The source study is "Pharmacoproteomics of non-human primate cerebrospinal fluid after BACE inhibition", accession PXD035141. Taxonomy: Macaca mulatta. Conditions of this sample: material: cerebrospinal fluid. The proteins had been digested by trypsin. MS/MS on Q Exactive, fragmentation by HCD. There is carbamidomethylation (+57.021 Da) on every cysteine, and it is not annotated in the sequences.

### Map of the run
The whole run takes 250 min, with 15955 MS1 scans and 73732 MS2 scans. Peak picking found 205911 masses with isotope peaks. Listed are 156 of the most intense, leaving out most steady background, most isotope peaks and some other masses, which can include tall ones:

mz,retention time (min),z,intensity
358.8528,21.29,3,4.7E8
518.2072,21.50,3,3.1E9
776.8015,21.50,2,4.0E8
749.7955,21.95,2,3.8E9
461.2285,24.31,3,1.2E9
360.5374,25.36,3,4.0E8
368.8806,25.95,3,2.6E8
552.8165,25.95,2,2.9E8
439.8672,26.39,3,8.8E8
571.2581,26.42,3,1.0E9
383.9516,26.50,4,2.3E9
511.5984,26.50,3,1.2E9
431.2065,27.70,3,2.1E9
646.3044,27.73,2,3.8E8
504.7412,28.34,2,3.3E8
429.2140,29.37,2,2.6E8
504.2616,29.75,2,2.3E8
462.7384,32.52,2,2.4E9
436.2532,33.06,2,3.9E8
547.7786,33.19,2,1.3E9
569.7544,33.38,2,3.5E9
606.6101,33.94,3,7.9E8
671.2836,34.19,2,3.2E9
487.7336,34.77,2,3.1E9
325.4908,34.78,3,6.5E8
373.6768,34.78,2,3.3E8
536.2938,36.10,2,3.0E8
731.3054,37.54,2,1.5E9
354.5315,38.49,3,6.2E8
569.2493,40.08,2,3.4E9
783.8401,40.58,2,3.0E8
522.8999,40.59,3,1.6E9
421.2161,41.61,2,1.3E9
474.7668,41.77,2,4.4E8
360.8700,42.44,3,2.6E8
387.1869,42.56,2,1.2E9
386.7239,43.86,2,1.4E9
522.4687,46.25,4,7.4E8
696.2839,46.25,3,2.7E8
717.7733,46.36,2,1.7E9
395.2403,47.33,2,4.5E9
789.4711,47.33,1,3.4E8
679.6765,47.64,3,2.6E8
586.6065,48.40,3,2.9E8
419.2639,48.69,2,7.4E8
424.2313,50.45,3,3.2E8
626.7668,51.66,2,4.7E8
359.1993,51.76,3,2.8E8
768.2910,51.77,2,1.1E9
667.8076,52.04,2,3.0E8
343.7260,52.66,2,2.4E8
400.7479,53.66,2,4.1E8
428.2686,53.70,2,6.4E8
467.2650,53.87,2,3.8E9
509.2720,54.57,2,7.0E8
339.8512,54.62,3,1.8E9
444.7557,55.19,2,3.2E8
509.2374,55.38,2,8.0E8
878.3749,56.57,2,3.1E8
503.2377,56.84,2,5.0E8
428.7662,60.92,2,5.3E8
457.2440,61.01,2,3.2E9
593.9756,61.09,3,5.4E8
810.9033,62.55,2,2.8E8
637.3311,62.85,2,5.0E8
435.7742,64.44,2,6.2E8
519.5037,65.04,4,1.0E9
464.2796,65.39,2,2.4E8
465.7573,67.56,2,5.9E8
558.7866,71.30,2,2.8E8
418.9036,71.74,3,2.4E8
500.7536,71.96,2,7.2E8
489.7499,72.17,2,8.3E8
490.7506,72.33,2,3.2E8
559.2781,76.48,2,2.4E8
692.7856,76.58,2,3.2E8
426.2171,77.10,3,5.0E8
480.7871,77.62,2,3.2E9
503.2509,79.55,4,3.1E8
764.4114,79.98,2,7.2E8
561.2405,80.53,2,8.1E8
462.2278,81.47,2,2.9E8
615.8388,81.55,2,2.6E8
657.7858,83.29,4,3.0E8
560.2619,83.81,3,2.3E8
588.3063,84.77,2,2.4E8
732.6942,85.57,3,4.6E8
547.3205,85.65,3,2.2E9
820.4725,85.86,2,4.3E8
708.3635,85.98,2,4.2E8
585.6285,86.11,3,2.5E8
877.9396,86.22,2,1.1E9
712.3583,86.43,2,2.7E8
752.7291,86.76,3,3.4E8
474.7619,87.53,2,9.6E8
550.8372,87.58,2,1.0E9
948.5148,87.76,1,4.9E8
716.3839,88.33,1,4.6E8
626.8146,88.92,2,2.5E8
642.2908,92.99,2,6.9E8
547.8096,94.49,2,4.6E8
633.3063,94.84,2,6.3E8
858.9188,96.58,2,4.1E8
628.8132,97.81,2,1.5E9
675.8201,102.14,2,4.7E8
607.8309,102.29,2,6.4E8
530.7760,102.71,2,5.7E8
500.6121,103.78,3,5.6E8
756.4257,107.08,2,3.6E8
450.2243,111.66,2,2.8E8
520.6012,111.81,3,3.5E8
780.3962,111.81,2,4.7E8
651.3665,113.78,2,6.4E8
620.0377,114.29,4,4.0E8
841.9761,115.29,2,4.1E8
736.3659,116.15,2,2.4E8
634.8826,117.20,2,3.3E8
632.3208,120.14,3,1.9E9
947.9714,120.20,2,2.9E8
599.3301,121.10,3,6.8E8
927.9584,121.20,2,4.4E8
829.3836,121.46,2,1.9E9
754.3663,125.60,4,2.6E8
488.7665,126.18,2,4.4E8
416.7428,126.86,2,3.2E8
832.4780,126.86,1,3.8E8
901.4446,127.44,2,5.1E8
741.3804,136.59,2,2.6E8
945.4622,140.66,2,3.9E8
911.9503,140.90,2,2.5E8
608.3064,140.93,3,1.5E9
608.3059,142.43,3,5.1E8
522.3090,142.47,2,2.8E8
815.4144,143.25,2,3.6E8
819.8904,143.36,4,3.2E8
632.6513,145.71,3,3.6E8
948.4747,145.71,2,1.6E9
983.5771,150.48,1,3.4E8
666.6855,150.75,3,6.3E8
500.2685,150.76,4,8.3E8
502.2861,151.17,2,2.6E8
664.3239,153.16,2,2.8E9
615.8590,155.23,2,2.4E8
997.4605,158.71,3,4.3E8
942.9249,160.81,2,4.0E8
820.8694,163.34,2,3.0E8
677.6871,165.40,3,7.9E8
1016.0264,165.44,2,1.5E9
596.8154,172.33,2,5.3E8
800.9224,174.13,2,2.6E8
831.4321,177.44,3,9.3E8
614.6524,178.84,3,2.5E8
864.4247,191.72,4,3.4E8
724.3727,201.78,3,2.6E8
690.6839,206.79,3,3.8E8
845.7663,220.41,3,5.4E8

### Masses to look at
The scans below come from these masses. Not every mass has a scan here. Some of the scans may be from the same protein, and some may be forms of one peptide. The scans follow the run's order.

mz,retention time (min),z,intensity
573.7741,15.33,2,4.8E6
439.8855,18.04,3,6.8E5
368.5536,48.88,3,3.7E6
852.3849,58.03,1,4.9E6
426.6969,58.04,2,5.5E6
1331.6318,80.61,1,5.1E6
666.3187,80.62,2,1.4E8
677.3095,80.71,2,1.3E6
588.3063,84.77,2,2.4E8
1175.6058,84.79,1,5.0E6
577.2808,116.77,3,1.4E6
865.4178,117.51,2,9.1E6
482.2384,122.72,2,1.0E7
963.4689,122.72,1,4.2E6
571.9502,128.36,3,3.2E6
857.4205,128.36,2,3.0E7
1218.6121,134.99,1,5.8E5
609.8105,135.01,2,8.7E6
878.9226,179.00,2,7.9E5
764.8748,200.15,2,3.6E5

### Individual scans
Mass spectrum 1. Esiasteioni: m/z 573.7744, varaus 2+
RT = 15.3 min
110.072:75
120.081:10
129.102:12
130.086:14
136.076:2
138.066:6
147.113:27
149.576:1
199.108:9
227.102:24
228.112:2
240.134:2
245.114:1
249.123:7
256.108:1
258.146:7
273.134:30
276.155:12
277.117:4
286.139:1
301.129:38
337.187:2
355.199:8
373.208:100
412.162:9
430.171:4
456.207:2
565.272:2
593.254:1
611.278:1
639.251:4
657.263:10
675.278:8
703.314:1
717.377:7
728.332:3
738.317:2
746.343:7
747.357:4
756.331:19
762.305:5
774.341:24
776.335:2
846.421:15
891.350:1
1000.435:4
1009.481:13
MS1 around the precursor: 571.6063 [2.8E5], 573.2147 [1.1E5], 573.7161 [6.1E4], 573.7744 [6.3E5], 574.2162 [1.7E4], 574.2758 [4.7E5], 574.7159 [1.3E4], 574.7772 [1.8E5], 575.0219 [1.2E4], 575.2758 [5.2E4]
Annotated peaks: 147.113 is y1 +K; 276.155 is y2 +E; 373.208 is y3 +P; 717.377 is y7; 846.421 is y8 +E; 1009.481 is y9 +Y; 301.129 is b2 +HY; 430.171 is b3 +E; 675.278 is b6 +GST; 774.341 is b7 +V; 1000.435 is b9 +PE; 129.102 is y1-H2O; 130.086 is y1-NH3; 258.146 is y2-H2O; 355.199 is y3-H2O; 412.162 is b3-H2O; 657.263 is b6-H2O; 756.331 is b7-H2O; 273.134 is a2; 746.343 is a7; 199.108 is internal PE-CO; 227.102 is internal PE; 110.072 is immonium H; 136.076 is immonium Y
Peptide matches:
  HYEGSTVPEK, 0.99

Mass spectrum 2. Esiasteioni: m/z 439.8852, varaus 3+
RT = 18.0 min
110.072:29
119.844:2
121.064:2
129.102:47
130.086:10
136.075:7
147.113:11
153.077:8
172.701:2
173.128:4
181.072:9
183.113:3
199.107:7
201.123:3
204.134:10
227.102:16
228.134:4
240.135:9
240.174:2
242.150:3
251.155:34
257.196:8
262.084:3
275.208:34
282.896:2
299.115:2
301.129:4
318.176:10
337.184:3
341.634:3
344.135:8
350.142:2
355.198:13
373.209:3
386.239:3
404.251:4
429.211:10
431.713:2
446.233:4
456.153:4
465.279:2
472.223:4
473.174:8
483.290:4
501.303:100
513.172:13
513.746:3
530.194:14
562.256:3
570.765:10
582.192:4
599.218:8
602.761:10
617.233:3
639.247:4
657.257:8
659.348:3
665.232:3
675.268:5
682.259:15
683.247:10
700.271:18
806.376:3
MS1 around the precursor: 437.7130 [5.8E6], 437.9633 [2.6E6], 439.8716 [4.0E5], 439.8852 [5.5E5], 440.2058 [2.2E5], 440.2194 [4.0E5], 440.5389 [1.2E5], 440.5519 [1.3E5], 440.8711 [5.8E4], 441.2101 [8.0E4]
Annotated peaks: 147.113 is y1 +K; 275.208 is y2 +K; 404.251 is y3 +E; 501.303 is y4 +P; 251.155 is y4²⁺; 181.072 is b1 +(carb)-H; 344.135 is b2 +Y; 473.174 is b3 +E; 530.194 is b4 +G; 617.233 is b5 +S; 129.102 is y1-H2O; 130.086 is y1-NH3; 257.196 is y2-H2O; 386.239 is y3-H2O; 483.290 is y4-H2O; 242.150 is y4-H2O²⁺; 599.218 is b5-H2O; 700.271 is b6-H2O; 153.077 is a1; 173.128 is internal TV-CO; 183.113 is internal TV-H2O; 199.107 is internal PE-CO; 201.123 is internal TV; 227.102 is internal PE; 355.198 is internal PEK; 110.072 is immonium H; 136.075 is immonium Y
Peptide matches:
  (carb)-HYEGSTVPEKK, 0.90

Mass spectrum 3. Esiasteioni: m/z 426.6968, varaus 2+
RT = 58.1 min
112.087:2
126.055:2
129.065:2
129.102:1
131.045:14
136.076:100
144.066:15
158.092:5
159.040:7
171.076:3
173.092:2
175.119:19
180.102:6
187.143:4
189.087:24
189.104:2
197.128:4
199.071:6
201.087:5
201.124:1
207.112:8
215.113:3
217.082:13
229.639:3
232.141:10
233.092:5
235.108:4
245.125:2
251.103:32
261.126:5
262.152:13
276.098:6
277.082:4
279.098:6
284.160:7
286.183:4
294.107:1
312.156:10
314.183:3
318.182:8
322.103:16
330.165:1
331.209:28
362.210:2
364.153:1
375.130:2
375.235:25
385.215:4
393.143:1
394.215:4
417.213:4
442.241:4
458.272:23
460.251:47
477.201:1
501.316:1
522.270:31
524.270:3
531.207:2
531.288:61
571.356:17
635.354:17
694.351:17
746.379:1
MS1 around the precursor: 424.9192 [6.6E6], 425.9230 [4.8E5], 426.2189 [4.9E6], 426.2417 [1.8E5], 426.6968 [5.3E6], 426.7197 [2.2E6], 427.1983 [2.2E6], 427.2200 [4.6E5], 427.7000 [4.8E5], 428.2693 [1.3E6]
Annotated peaks: 175.119 is y1 +R; 232.141 is y2 +G; 331.209 is y3 +V; 460.251 is y4 +E; 531.288 is y5 +A; 694.351 is y6 +Y; 159.040 is b1 +(carb)-D; 322.103 is b2 +Y; 393.143 is b3 +A; 158.092 is y1-NH3; 215.113 is y2-NH3; 314.183 is y3-NH3; 442.241 is y4-H2O; 375.130 is b3-H2O; 131.045 is a1; 294.107 is a2; 173.092 is internal AE-CO; 201.087 is internal AE; 207.112 is internal YA-CO; 235.108 is internal YA; 112.087 is immonium R-NH3; 136.076 is immonium Y
Peptide matches:
  (carb)-DYAEVGR, 0.90

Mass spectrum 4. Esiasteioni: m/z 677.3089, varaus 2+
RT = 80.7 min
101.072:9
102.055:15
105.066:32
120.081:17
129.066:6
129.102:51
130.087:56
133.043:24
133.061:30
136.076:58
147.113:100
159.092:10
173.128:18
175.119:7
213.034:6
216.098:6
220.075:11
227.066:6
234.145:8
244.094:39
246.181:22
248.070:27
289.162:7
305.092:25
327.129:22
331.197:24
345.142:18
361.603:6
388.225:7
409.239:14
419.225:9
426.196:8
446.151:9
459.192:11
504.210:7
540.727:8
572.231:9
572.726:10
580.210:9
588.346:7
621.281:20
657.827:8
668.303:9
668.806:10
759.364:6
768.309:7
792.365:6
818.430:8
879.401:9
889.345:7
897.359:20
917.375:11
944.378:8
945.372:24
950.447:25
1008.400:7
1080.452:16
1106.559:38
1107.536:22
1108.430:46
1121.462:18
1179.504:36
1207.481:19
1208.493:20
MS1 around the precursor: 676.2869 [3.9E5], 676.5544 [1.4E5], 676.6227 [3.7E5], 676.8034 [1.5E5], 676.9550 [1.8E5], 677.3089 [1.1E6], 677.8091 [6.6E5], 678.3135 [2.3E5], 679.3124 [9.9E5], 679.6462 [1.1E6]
Annotated peaks: 147.113 is y1 +K; 246.181 is y2 +V; 409.239 is y3 +Y; 950.447 is y8; 1106.559 is y10 +GV; 248.070 is b2 +SC; 305.092 is b3 +G; 945.372 is b9; 1108.430 is b10 +Y; 129.102 is y1-H2O; 130.087 is y1-NH3; 220.075 is a2; 917.375 is a9; 668.303 is prec-H2O²⁺; 668.806 is prec-NH3²⁺; 419.225 is internal GVYV; 133.043 is immonium C(cam); 136.076 is immonium Y
Peptide matches:
  SCGVAEYGVYVK, carrying a sodium ion in place of a proton (+21.982 Da) at an undetermined site, 0.90

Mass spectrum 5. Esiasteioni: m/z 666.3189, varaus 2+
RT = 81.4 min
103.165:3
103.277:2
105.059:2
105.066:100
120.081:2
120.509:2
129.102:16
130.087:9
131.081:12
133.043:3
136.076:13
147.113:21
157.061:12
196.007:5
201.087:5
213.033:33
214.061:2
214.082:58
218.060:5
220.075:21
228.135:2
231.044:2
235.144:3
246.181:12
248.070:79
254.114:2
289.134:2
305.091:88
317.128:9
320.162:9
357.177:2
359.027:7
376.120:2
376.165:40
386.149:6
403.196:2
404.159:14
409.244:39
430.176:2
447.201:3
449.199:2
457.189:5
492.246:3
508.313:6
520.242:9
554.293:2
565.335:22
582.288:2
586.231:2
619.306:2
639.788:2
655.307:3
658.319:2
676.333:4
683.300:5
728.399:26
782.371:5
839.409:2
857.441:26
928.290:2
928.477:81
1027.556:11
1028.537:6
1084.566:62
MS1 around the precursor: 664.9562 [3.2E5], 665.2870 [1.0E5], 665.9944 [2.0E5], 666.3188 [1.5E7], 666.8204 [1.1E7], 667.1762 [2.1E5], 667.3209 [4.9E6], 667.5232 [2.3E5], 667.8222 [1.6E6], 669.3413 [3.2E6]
Relative to scan 4, the neutral mass is about 21.98 Da lighter. Shared peaks include that scan's b2, b3, y1, y2 and y3. Moved by the same mass: scan 4's y8 to 928.477, y10 to 1084.566.
Annotated peaks: 147.113 is y1 +K; 246.181 is y2 +V; 409.244 is y3 +Y; 508.313 is y4 +V; 565.335 is y5 +G; 728.399 is y6 +Y; 857.441 is y7 +E; 928.477 is y8 +A; 1084.566 is y10 +GV; 248.070 is b2 +SC; 305.091 is b3 +G; 404.159 is b4 +V; 129.102 is y1-H2O; 130.087 is y1-NH3; 386.149 is b4-H2O; 457.189 is b5-H2O; 586.231 is b6-H2O; 220.075 is a2; 376.165 is a4; 201.087 is internal AE; 218.060 is internal CG; 228.135 is internal GVA; 317.128 is internal CGV; 320.162 is internal YGV; 357.177 is internal GVAE; 133.043 is immonium C(cam); 136.076 is immonium Y
Peptide matches:
  SCGVAEYGVYVK, 0.99

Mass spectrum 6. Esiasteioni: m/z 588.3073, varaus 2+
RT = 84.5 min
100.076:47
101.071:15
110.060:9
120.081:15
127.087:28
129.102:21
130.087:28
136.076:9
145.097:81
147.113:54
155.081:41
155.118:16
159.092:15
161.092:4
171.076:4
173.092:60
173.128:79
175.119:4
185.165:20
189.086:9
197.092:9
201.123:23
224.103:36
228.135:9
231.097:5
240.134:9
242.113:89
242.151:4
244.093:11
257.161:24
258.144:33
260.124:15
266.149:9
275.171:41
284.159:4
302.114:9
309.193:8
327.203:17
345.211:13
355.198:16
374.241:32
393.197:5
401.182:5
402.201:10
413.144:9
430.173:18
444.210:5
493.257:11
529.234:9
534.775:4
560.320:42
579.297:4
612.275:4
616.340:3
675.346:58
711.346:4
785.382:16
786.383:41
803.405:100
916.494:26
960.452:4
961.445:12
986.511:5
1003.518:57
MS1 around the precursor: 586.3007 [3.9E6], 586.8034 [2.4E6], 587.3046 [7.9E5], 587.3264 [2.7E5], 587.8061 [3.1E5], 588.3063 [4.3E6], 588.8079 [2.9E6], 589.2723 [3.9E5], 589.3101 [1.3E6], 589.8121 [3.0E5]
Annotated peaks: 147.113 is y1 +K; 275.171 is y2 +Q; 374.241 is y3 +V; 560.320 is y4 +W; 675.346 is y5 +D; 803.405 is y6 +Q; 402.201 is y6²⁺; 916.494 is y7 +I; 1003.518 is y8 +S; 173.092 is b2 +AT; 260.124 is b3 +S; 129.102 is y1-H2O; 130.087 is y1-NH3; 257.161 is y2-H2O; 258.144 is y2-NH3; 786.383 is y6-NH3; 393.197 is y6-H2O²⁺; 493.257 is y8-H2O²⁺; 155.081 is b2-H2O; 242.113 is b3-H2O; 355.198 is b4-H2O; 145.097 is a2; 579.297 is prec-H2O²⁺; 161.092 is internal TS-CO; 171.076 is internal TS-H2O; 173.128 is internal SI-CO; 189.086 is internal TS; 201.123 is internal SI; 228.135 is internal VQ; 242.151 is internal IQ; 244.093 is internal QD; 302.114 is internal DW; 401.182 is internal DWV; 430.173 is internal QDW; 444.210 is internal SIQD; 101.071 is immonium Q; 159.092 is immonium W
Peptide matches:
  ATSIQDWVQK, 0.99

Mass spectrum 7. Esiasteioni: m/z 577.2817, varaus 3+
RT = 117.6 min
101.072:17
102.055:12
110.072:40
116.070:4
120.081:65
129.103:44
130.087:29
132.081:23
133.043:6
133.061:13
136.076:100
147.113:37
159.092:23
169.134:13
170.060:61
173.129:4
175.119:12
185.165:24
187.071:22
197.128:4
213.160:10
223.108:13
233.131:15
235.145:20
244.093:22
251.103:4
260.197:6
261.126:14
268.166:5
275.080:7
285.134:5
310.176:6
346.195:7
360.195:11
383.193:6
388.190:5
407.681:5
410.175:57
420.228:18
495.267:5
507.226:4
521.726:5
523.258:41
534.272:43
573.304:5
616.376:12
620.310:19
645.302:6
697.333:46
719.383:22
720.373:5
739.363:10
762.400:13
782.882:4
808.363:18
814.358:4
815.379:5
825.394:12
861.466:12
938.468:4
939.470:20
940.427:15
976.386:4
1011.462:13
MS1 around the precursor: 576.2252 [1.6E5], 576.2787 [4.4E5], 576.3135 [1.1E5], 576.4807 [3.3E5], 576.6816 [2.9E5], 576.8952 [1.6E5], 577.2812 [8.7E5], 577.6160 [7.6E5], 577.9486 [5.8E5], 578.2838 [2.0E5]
Annotated peaks: 147.113 is y1 +K; 260.197 is y2 +I; 420.228 is y3 +C; 534.272 is y4 +N; 697.333 is y5 +Y; 825.394 is y6 +Q; 940.427 is y7 +D; 1011.462 is y8 +A; 410.175 is b3 +YVM(ox); 523.258 is b4 +L; 620.310 is b5 +P; 719.383 is b6 +V; 129.103 is y1-H2O; 130.087 is y1-NH3; 808.363 is y6-NH3; 235.145 is a2; 495.267 is a4; 169.134 is internal PV-CO; 187.071 is internal AD; 197.128 is internal PV; 233.131 is internal M(ox)L-CO; 244.093 is internal DQ; 261.126 is internal M(ox)L; 268.166 is internal PVA; 275.080 is internal NC; 360.195 is internal VM(ox)L; 383.193 is internal PVAD; 101.072 is immonium Q; 133.043 is immonium C(cam); 136.076 is immonium Y
Peptide matches:
  YVM(ox)LPVADQYNCIK, 0.99

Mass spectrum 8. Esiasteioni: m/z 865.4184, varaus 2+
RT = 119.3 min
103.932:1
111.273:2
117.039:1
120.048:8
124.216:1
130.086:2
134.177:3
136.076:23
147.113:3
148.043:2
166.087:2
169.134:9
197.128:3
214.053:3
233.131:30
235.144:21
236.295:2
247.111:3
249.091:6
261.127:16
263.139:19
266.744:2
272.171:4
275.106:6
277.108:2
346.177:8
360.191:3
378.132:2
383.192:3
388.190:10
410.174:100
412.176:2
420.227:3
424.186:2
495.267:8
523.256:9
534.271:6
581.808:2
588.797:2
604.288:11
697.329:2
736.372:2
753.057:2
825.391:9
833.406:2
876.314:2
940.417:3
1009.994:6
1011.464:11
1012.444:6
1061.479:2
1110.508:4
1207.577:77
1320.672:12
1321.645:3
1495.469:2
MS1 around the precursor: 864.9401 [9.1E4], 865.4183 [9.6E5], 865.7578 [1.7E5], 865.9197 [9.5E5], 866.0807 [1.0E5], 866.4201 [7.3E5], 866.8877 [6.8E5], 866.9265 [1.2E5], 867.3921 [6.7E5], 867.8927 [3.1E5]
The same neutral mass as scan 7, at another charge, but 2 min later. The peaks in common include scan 7's b4, y1, y3, y4, y5, y6, y7 and y8.
Annotated peaks: 147.113 is y1 +K; 420.227 is y3 +CI; 534.271 is y4 +N; 697.329 is y5 +Y; 825.391 is y6 +Q; 940.417 is y7 +D; 1011.464 is y8 +A; 1110.508 is y9 +V; 1207.577 is y10 +P; 604.288 is y10²⁺; 1320.672 is y11 +L; 263.139 is b2 +YV; 410.174 is b3 +M(ox); 523.256 is b4 +L; 130.086 is y1-NH3; 346.177 is b3-CH4SO; 235.144 is a2; 495.267 is a4; 169.134 is internal PV-CO; 197.128 is internal PV; 233.131 is internal M(ox)L-CO; 247.111 is internal VM(ox); 261.127 is internal M(ox)L; 383.192 is internal PVAD; 136.076 is immonium Y
Peptide matches:
  YVM(ox)LPVADQYNCIK, 0.99

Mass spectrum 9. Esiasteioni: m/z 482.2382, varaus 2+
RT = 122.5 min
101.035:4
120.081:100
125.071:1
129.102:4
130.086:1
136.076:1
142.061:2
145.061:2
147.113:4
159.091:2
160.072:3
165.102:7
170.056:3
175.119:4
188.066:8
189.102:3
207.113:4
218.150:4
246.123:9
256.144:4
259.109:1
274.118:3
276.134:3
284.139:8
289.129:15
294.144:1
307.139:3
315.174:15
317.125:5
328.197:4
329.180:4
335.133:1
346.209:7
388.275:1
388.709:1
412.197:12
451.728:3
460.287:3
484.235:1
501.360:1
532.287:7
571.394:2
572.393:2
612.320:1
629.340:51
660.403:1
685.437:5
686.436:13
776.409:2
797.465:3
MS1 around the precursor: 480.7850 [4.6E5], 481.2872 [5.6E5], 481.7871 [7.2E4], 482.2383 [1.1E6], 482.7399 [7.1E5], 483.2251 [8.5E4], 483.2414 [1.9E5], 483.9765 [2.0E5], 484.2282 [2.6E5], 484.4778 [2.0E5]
Annotated peaks: 147.113 is y1 +K; 218.150 is y2 +A; 346.209 is y3 +Q; 532.287 is y4 +W; 629.340 is y5 +P; 315.174 is y5²⁺; 776.409 is y6 +F; 388.709 is y6²⁺; 101.035 is b1 +(carb)-G; 188.066 is b2 +S; 335.133 is b3 +F; 129.102 is y1-H2O; 130.086 is y1-NH3; 328.197 is y3-H2O; 329.180 is y3-NH3; 612.320 is y5-NH3; 170.056 is b2-H2O; 317.125 is b3-H2O; 160.072 is a2; 307.139 is a3; 256.144 is internal PW-CO; 284.139 is internal PW; 412.197 is internal PWQ; 120.081 is immonium F; 159.091 is immonium W
Peptide matches:
  (carb)-GSFPWQAK, 0.85

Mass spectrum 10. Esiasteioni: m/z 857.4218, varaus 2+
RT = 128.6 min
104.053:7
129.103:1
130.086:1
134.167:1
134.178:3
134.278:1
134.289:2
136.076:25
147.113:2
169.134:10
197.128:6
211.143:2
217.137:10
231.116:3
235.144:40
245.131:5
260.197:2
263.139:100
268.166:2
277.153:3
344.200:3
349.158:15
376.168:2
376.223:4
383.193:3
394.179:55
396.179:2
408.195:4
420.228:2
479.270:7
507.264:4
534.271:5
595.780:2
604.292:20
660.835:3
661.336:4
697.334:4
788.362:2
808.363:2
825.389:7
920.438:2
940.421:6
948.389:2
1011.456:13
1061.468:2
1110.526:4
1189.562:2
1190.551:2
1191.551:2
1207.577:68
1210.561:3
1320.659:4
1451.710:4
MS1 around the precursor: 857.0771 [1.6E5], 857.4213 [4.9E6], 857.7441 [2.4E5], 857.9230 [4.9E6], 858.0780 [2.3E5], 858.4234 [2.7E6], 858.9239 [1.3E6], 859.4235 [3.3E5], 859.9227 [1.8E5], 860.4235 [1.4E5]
Relative to scan 8, the neutral mass is about 15.99 Da lighter. The peaks in common include that scan's y5, y6, y7, y8, y9, y10, y10²⁺ and y11. Moved by the same mass: that scan's b3 to 394.179, b4 to 507.264.
Annotated peaks: 147.113 is y1 +K; 260.197 is y2 +I; 420.228 is y3 +C; 534.271 is y4 +N; 697.334 is y5 +Y; 825.389 is y6 +Q; 940.421 is y7 +D; 1011.456 is y8 +A; 1110.526 is y9 +V; 1207.577 is y10 +P; 604.292 is y10²⁺; 1320.659 is y11 +L; 660.835 is y11²⁺; 1451.710 is y12 +M; 263.139 is b2 +YV; 394.179 is b3 +M; 507.264 is b4 +L; 129.103 is y1-H2O; 130.086 is y1-NH3; 808.363 is y6-NH3; 1189.562 is y10-H2O; 1190.551 is y10-NH3; 595.780 is y10-NH3²⁺; 245.131 is b2-H2O; 376.168 is b3-H2O; 235.144 is a2; 479.270 is a4; 169.134 is internal PV-CO; 197.128 is internal PV; 211.143 is internal LP; 231.116 is internal VM; 268.166 is internal PVA; 344.200 is internal VML; 383.193 is internal PVAD; 104.053 is immonium M; 136.076 is immonium Y; 661.336 is y11²⁺ 13C; 1191.551 is y10-NH3 13C
Peptide matches:
  YVMLPVADQYNCIK, 0.99

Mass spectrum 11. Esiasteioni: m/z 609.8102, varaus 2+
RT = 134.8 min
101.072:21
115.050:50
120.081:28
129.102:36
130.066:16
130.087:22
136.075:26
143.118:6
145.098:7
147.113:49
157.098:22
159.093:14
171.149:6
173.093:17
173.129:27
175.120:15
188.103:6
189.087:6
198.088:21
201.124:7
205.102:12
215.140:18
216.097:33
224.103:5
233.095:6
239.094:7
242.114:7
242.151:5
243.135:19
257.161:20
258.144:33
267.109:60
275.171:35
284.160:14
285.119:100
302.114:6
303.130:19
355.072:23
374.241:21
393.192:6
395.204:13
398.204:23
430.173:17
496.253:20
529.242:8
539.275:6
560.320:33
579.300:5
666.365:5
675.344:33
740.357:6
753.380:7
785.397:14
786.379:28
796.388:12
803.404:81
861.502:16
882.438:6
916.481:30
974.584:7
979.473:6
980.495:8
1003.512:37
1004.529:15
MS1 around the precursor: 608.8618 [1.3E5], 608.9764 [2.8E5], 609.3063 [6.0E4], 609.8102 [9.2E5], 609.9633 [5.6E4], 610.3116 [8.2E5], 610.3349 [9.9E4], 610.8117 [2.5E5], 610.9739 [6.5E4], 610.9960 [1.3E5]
Compared with scan 6, the neutral mass is about 43.01 Da heavier. Recurring here: that scan's y1, y2, y3, y4, y5, y6, y7 and y8. Moved by the same mass: that scan's b2 to 216.097, b3 to 303.130.
Annotated peaks: 147.113 is y1 +K; 275.171 is y2 +Q; 374.241 is y3 +V; 560.320 is y4 +W; 675.344 is y5 +D; 803.404 is y6 +Q; 916.481 is y7 +I; 1003.512 is y8 +S; 115.050 is b1 +(carb)-A; 216.097 is b2 +T; 303.130 is b3 +S; 129.102 is y1-H2O; 130.087 is y1-NH3; 257.161 is y2-H2O; 258.144 is y2-NH3; 785.397 is y6-H2O; 786.379 is y6-NH3; 198.088 is b2-H2O; 285.119 is b3-H2O; 398.204 is b4-H2O; 188.103 is a2; 173.129 is internal SI-CO; 189.087 is internal TS; 201.124 is internal SI; 242.151 is internal IQ; 302.114 is internal DW; 430.173 is internal QDW; 529.242 is internal QDWV; 101.072 is immonium Q; 159.093 is immonium W
Peptide matches:
  (carb)-ATSIQDWVQK, 0.90

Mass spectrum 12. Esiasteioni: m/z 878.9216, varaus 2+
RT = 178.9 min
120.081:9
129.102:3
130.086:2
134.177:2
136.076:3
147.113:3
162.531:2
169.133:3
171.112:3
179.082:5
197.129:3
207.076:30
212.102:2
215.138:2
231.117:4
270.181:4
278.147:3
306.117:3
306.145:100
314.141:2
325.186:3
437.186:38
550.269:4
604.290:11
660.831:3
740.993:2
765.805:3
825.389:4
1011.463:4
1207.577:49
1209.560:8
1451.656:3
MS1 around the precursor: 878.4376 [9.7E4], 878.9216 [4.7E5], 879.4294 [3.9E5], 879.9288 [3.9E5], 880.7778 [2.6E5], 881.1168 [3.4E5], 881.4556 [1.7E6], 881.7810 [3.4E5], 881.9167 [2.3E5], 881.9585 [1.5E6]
Relative to scan 10, this peptide measures about 43.00 Da heavier. Shared peaks include that scan's y1, y6, y8, y10, y10²⁺ and y11²⁺. Shifted by that mass: scan 10's b2 to 306.145, b3 to 437.186, b4 to 550.269.
Annotated peaks: 147.113 is y1 +K; 825.389 is y6; 1011.463 is y8 +AD; 1207.577 is y10 +PV; 604.290 is y10²⁺; 660.831 is y11²⁺ +L; 207.076 is b1 +(carb)-Y; 306.145 is b2 +V; 437.186 is b3 +M; 550.269 is b4 +L; 129.102 is y1-H2O; 130.086 is y1-NH3; 179.082 is a1; 278.147 is a2; 169.133 is internal PV-CO; 171.112 is internal VA; 197.129 is internal PV; 231.117 is internal VM; 136.076 is immonium Y
Peptide matches:
  (carb)-YVMLPVADQYNCIK, 0.90

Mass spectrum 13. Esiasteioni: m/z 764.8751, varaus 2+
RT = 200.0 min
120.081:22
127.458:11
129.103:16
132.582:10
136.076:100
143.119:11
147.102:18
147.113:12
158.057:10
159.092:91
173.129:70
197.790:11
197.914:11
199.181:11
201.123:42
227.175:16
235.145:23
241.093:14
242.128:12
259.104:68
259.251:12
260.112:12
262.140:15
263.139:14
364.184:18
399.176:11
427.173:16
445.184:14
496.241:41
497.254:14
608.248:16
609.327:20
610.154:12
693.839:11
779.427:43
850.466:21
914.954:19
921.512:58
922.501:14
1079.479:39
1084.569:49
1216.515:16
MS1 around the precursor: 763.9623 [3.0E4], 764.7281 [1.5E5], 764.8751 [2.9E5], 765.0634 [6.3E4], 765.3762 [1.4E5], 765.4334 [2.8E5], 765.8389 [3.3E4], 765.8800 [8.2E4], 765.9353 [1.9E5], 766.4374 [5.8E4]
Annotated peaks: 147.113 is y1 +K; 262.140 is y2 +D; 496.241 is y4 +SF; 609.327 is y5 +L; 779.427 is y7 +GI; 850.466 is y8 +A; 921.512 is y9 +A; 1084.569 is y10 +Y; 158.057 is b1 +(carb)-N; 259.104 is b2 +T; 445.184 is b3 +W; 608.248 is b4 +Y; 129.103 is y1-H2O; 241.093 is b2-H2O; 427.173 is b3-H2O; 173.129 is internal LS-CO; 199.181 is internal IL-CO; 201.123 is internal LS; 227.175 is internal IL; 120.081 is immonium F; 136.076 is immonium Y; 159.092 is immonium W
Peptide matches:
  (carb)-NTWYAAGILSFDK, 0.85

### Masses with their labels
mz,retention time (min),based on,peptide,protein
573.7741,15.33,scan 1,HYEGSTVPEK,Haptoglobin (H9Z8D4)
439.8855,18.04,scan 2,(carb)-HYEGSTVPEKK,Haptoglobin (H9Z8D4)
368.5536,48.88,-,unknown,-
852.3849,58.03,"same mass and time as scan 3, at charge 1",(carb)-DYAEVGR,Haptoglobin (H9Z8D4)
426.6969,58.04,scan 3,(carb)-DYAEVGR,Haptoglobin (H9Z8D4)
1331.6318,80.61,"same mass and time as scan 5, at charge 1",SCGVAEYGVYVK,Haptoglobin (H9Z8D4)
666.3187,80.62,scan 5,SCGVAEYGVYVK,Haptoglobin (H9Z8D4)
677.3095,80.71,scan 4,SCGVAEYGVYVK + a sodium ion in place of a proton (+21.982 Da) (site open),Haptoglobin (H9Z8D4)
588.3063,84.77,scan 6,ATSIQDWVQK,Haptoglobin (H9Z8D4)
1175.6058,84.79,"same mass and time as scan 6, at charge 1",ATSIQDWVQK,Haptoglobin (H9Z8D4)
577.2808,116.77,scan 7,YVM(ox)LPVADQYNCIK,Haptoglobin (H9Z8D4)
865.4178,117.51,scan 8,YVM(ox)LPVADQYNCIK,Haptoglobin (H9Z8D4)
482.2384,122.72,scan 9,(carb)-GSFPWQAK,Haptoglobin (H9Z8D4)
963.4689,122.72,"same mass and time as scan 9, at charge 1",(carb)-GSFPWQAK,Haptoglobin (H9Z8D4)
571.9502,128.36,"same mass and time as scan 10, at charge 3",YVMLPVADQYNCIK,Haptoglobin (H9Z8D4)
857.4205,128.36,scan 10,YVMLPVADQYNCIK,Haptoglobin (H9Z8D4)
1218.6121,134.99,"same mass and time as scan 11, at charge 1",(carb)-ATSIQDWVQK,Haptoglobin (H9Z8D4)
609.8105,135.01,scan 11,(carb)-ATSIQDWVQK,Haptoglobin (H9Z8D4)
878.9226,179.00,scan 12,(carb)-YVMLPVADQYNCIK,Haptoglobin (H9Z8D4)
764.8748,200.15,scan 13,(carb)-NTWYAAGILSFDK,Haptoglobin (H9Z8D4)

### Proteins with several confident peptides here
- Scans 1, 2, 3, 4, 5, 6, 7, 8, 9, 10, 11, 12 and 13: 8 peptides of Haptoglobin (HP, H9Z8D4). These scans cover residues 112-119, 212-218, 239-263 and 308-342 of its 347 residues.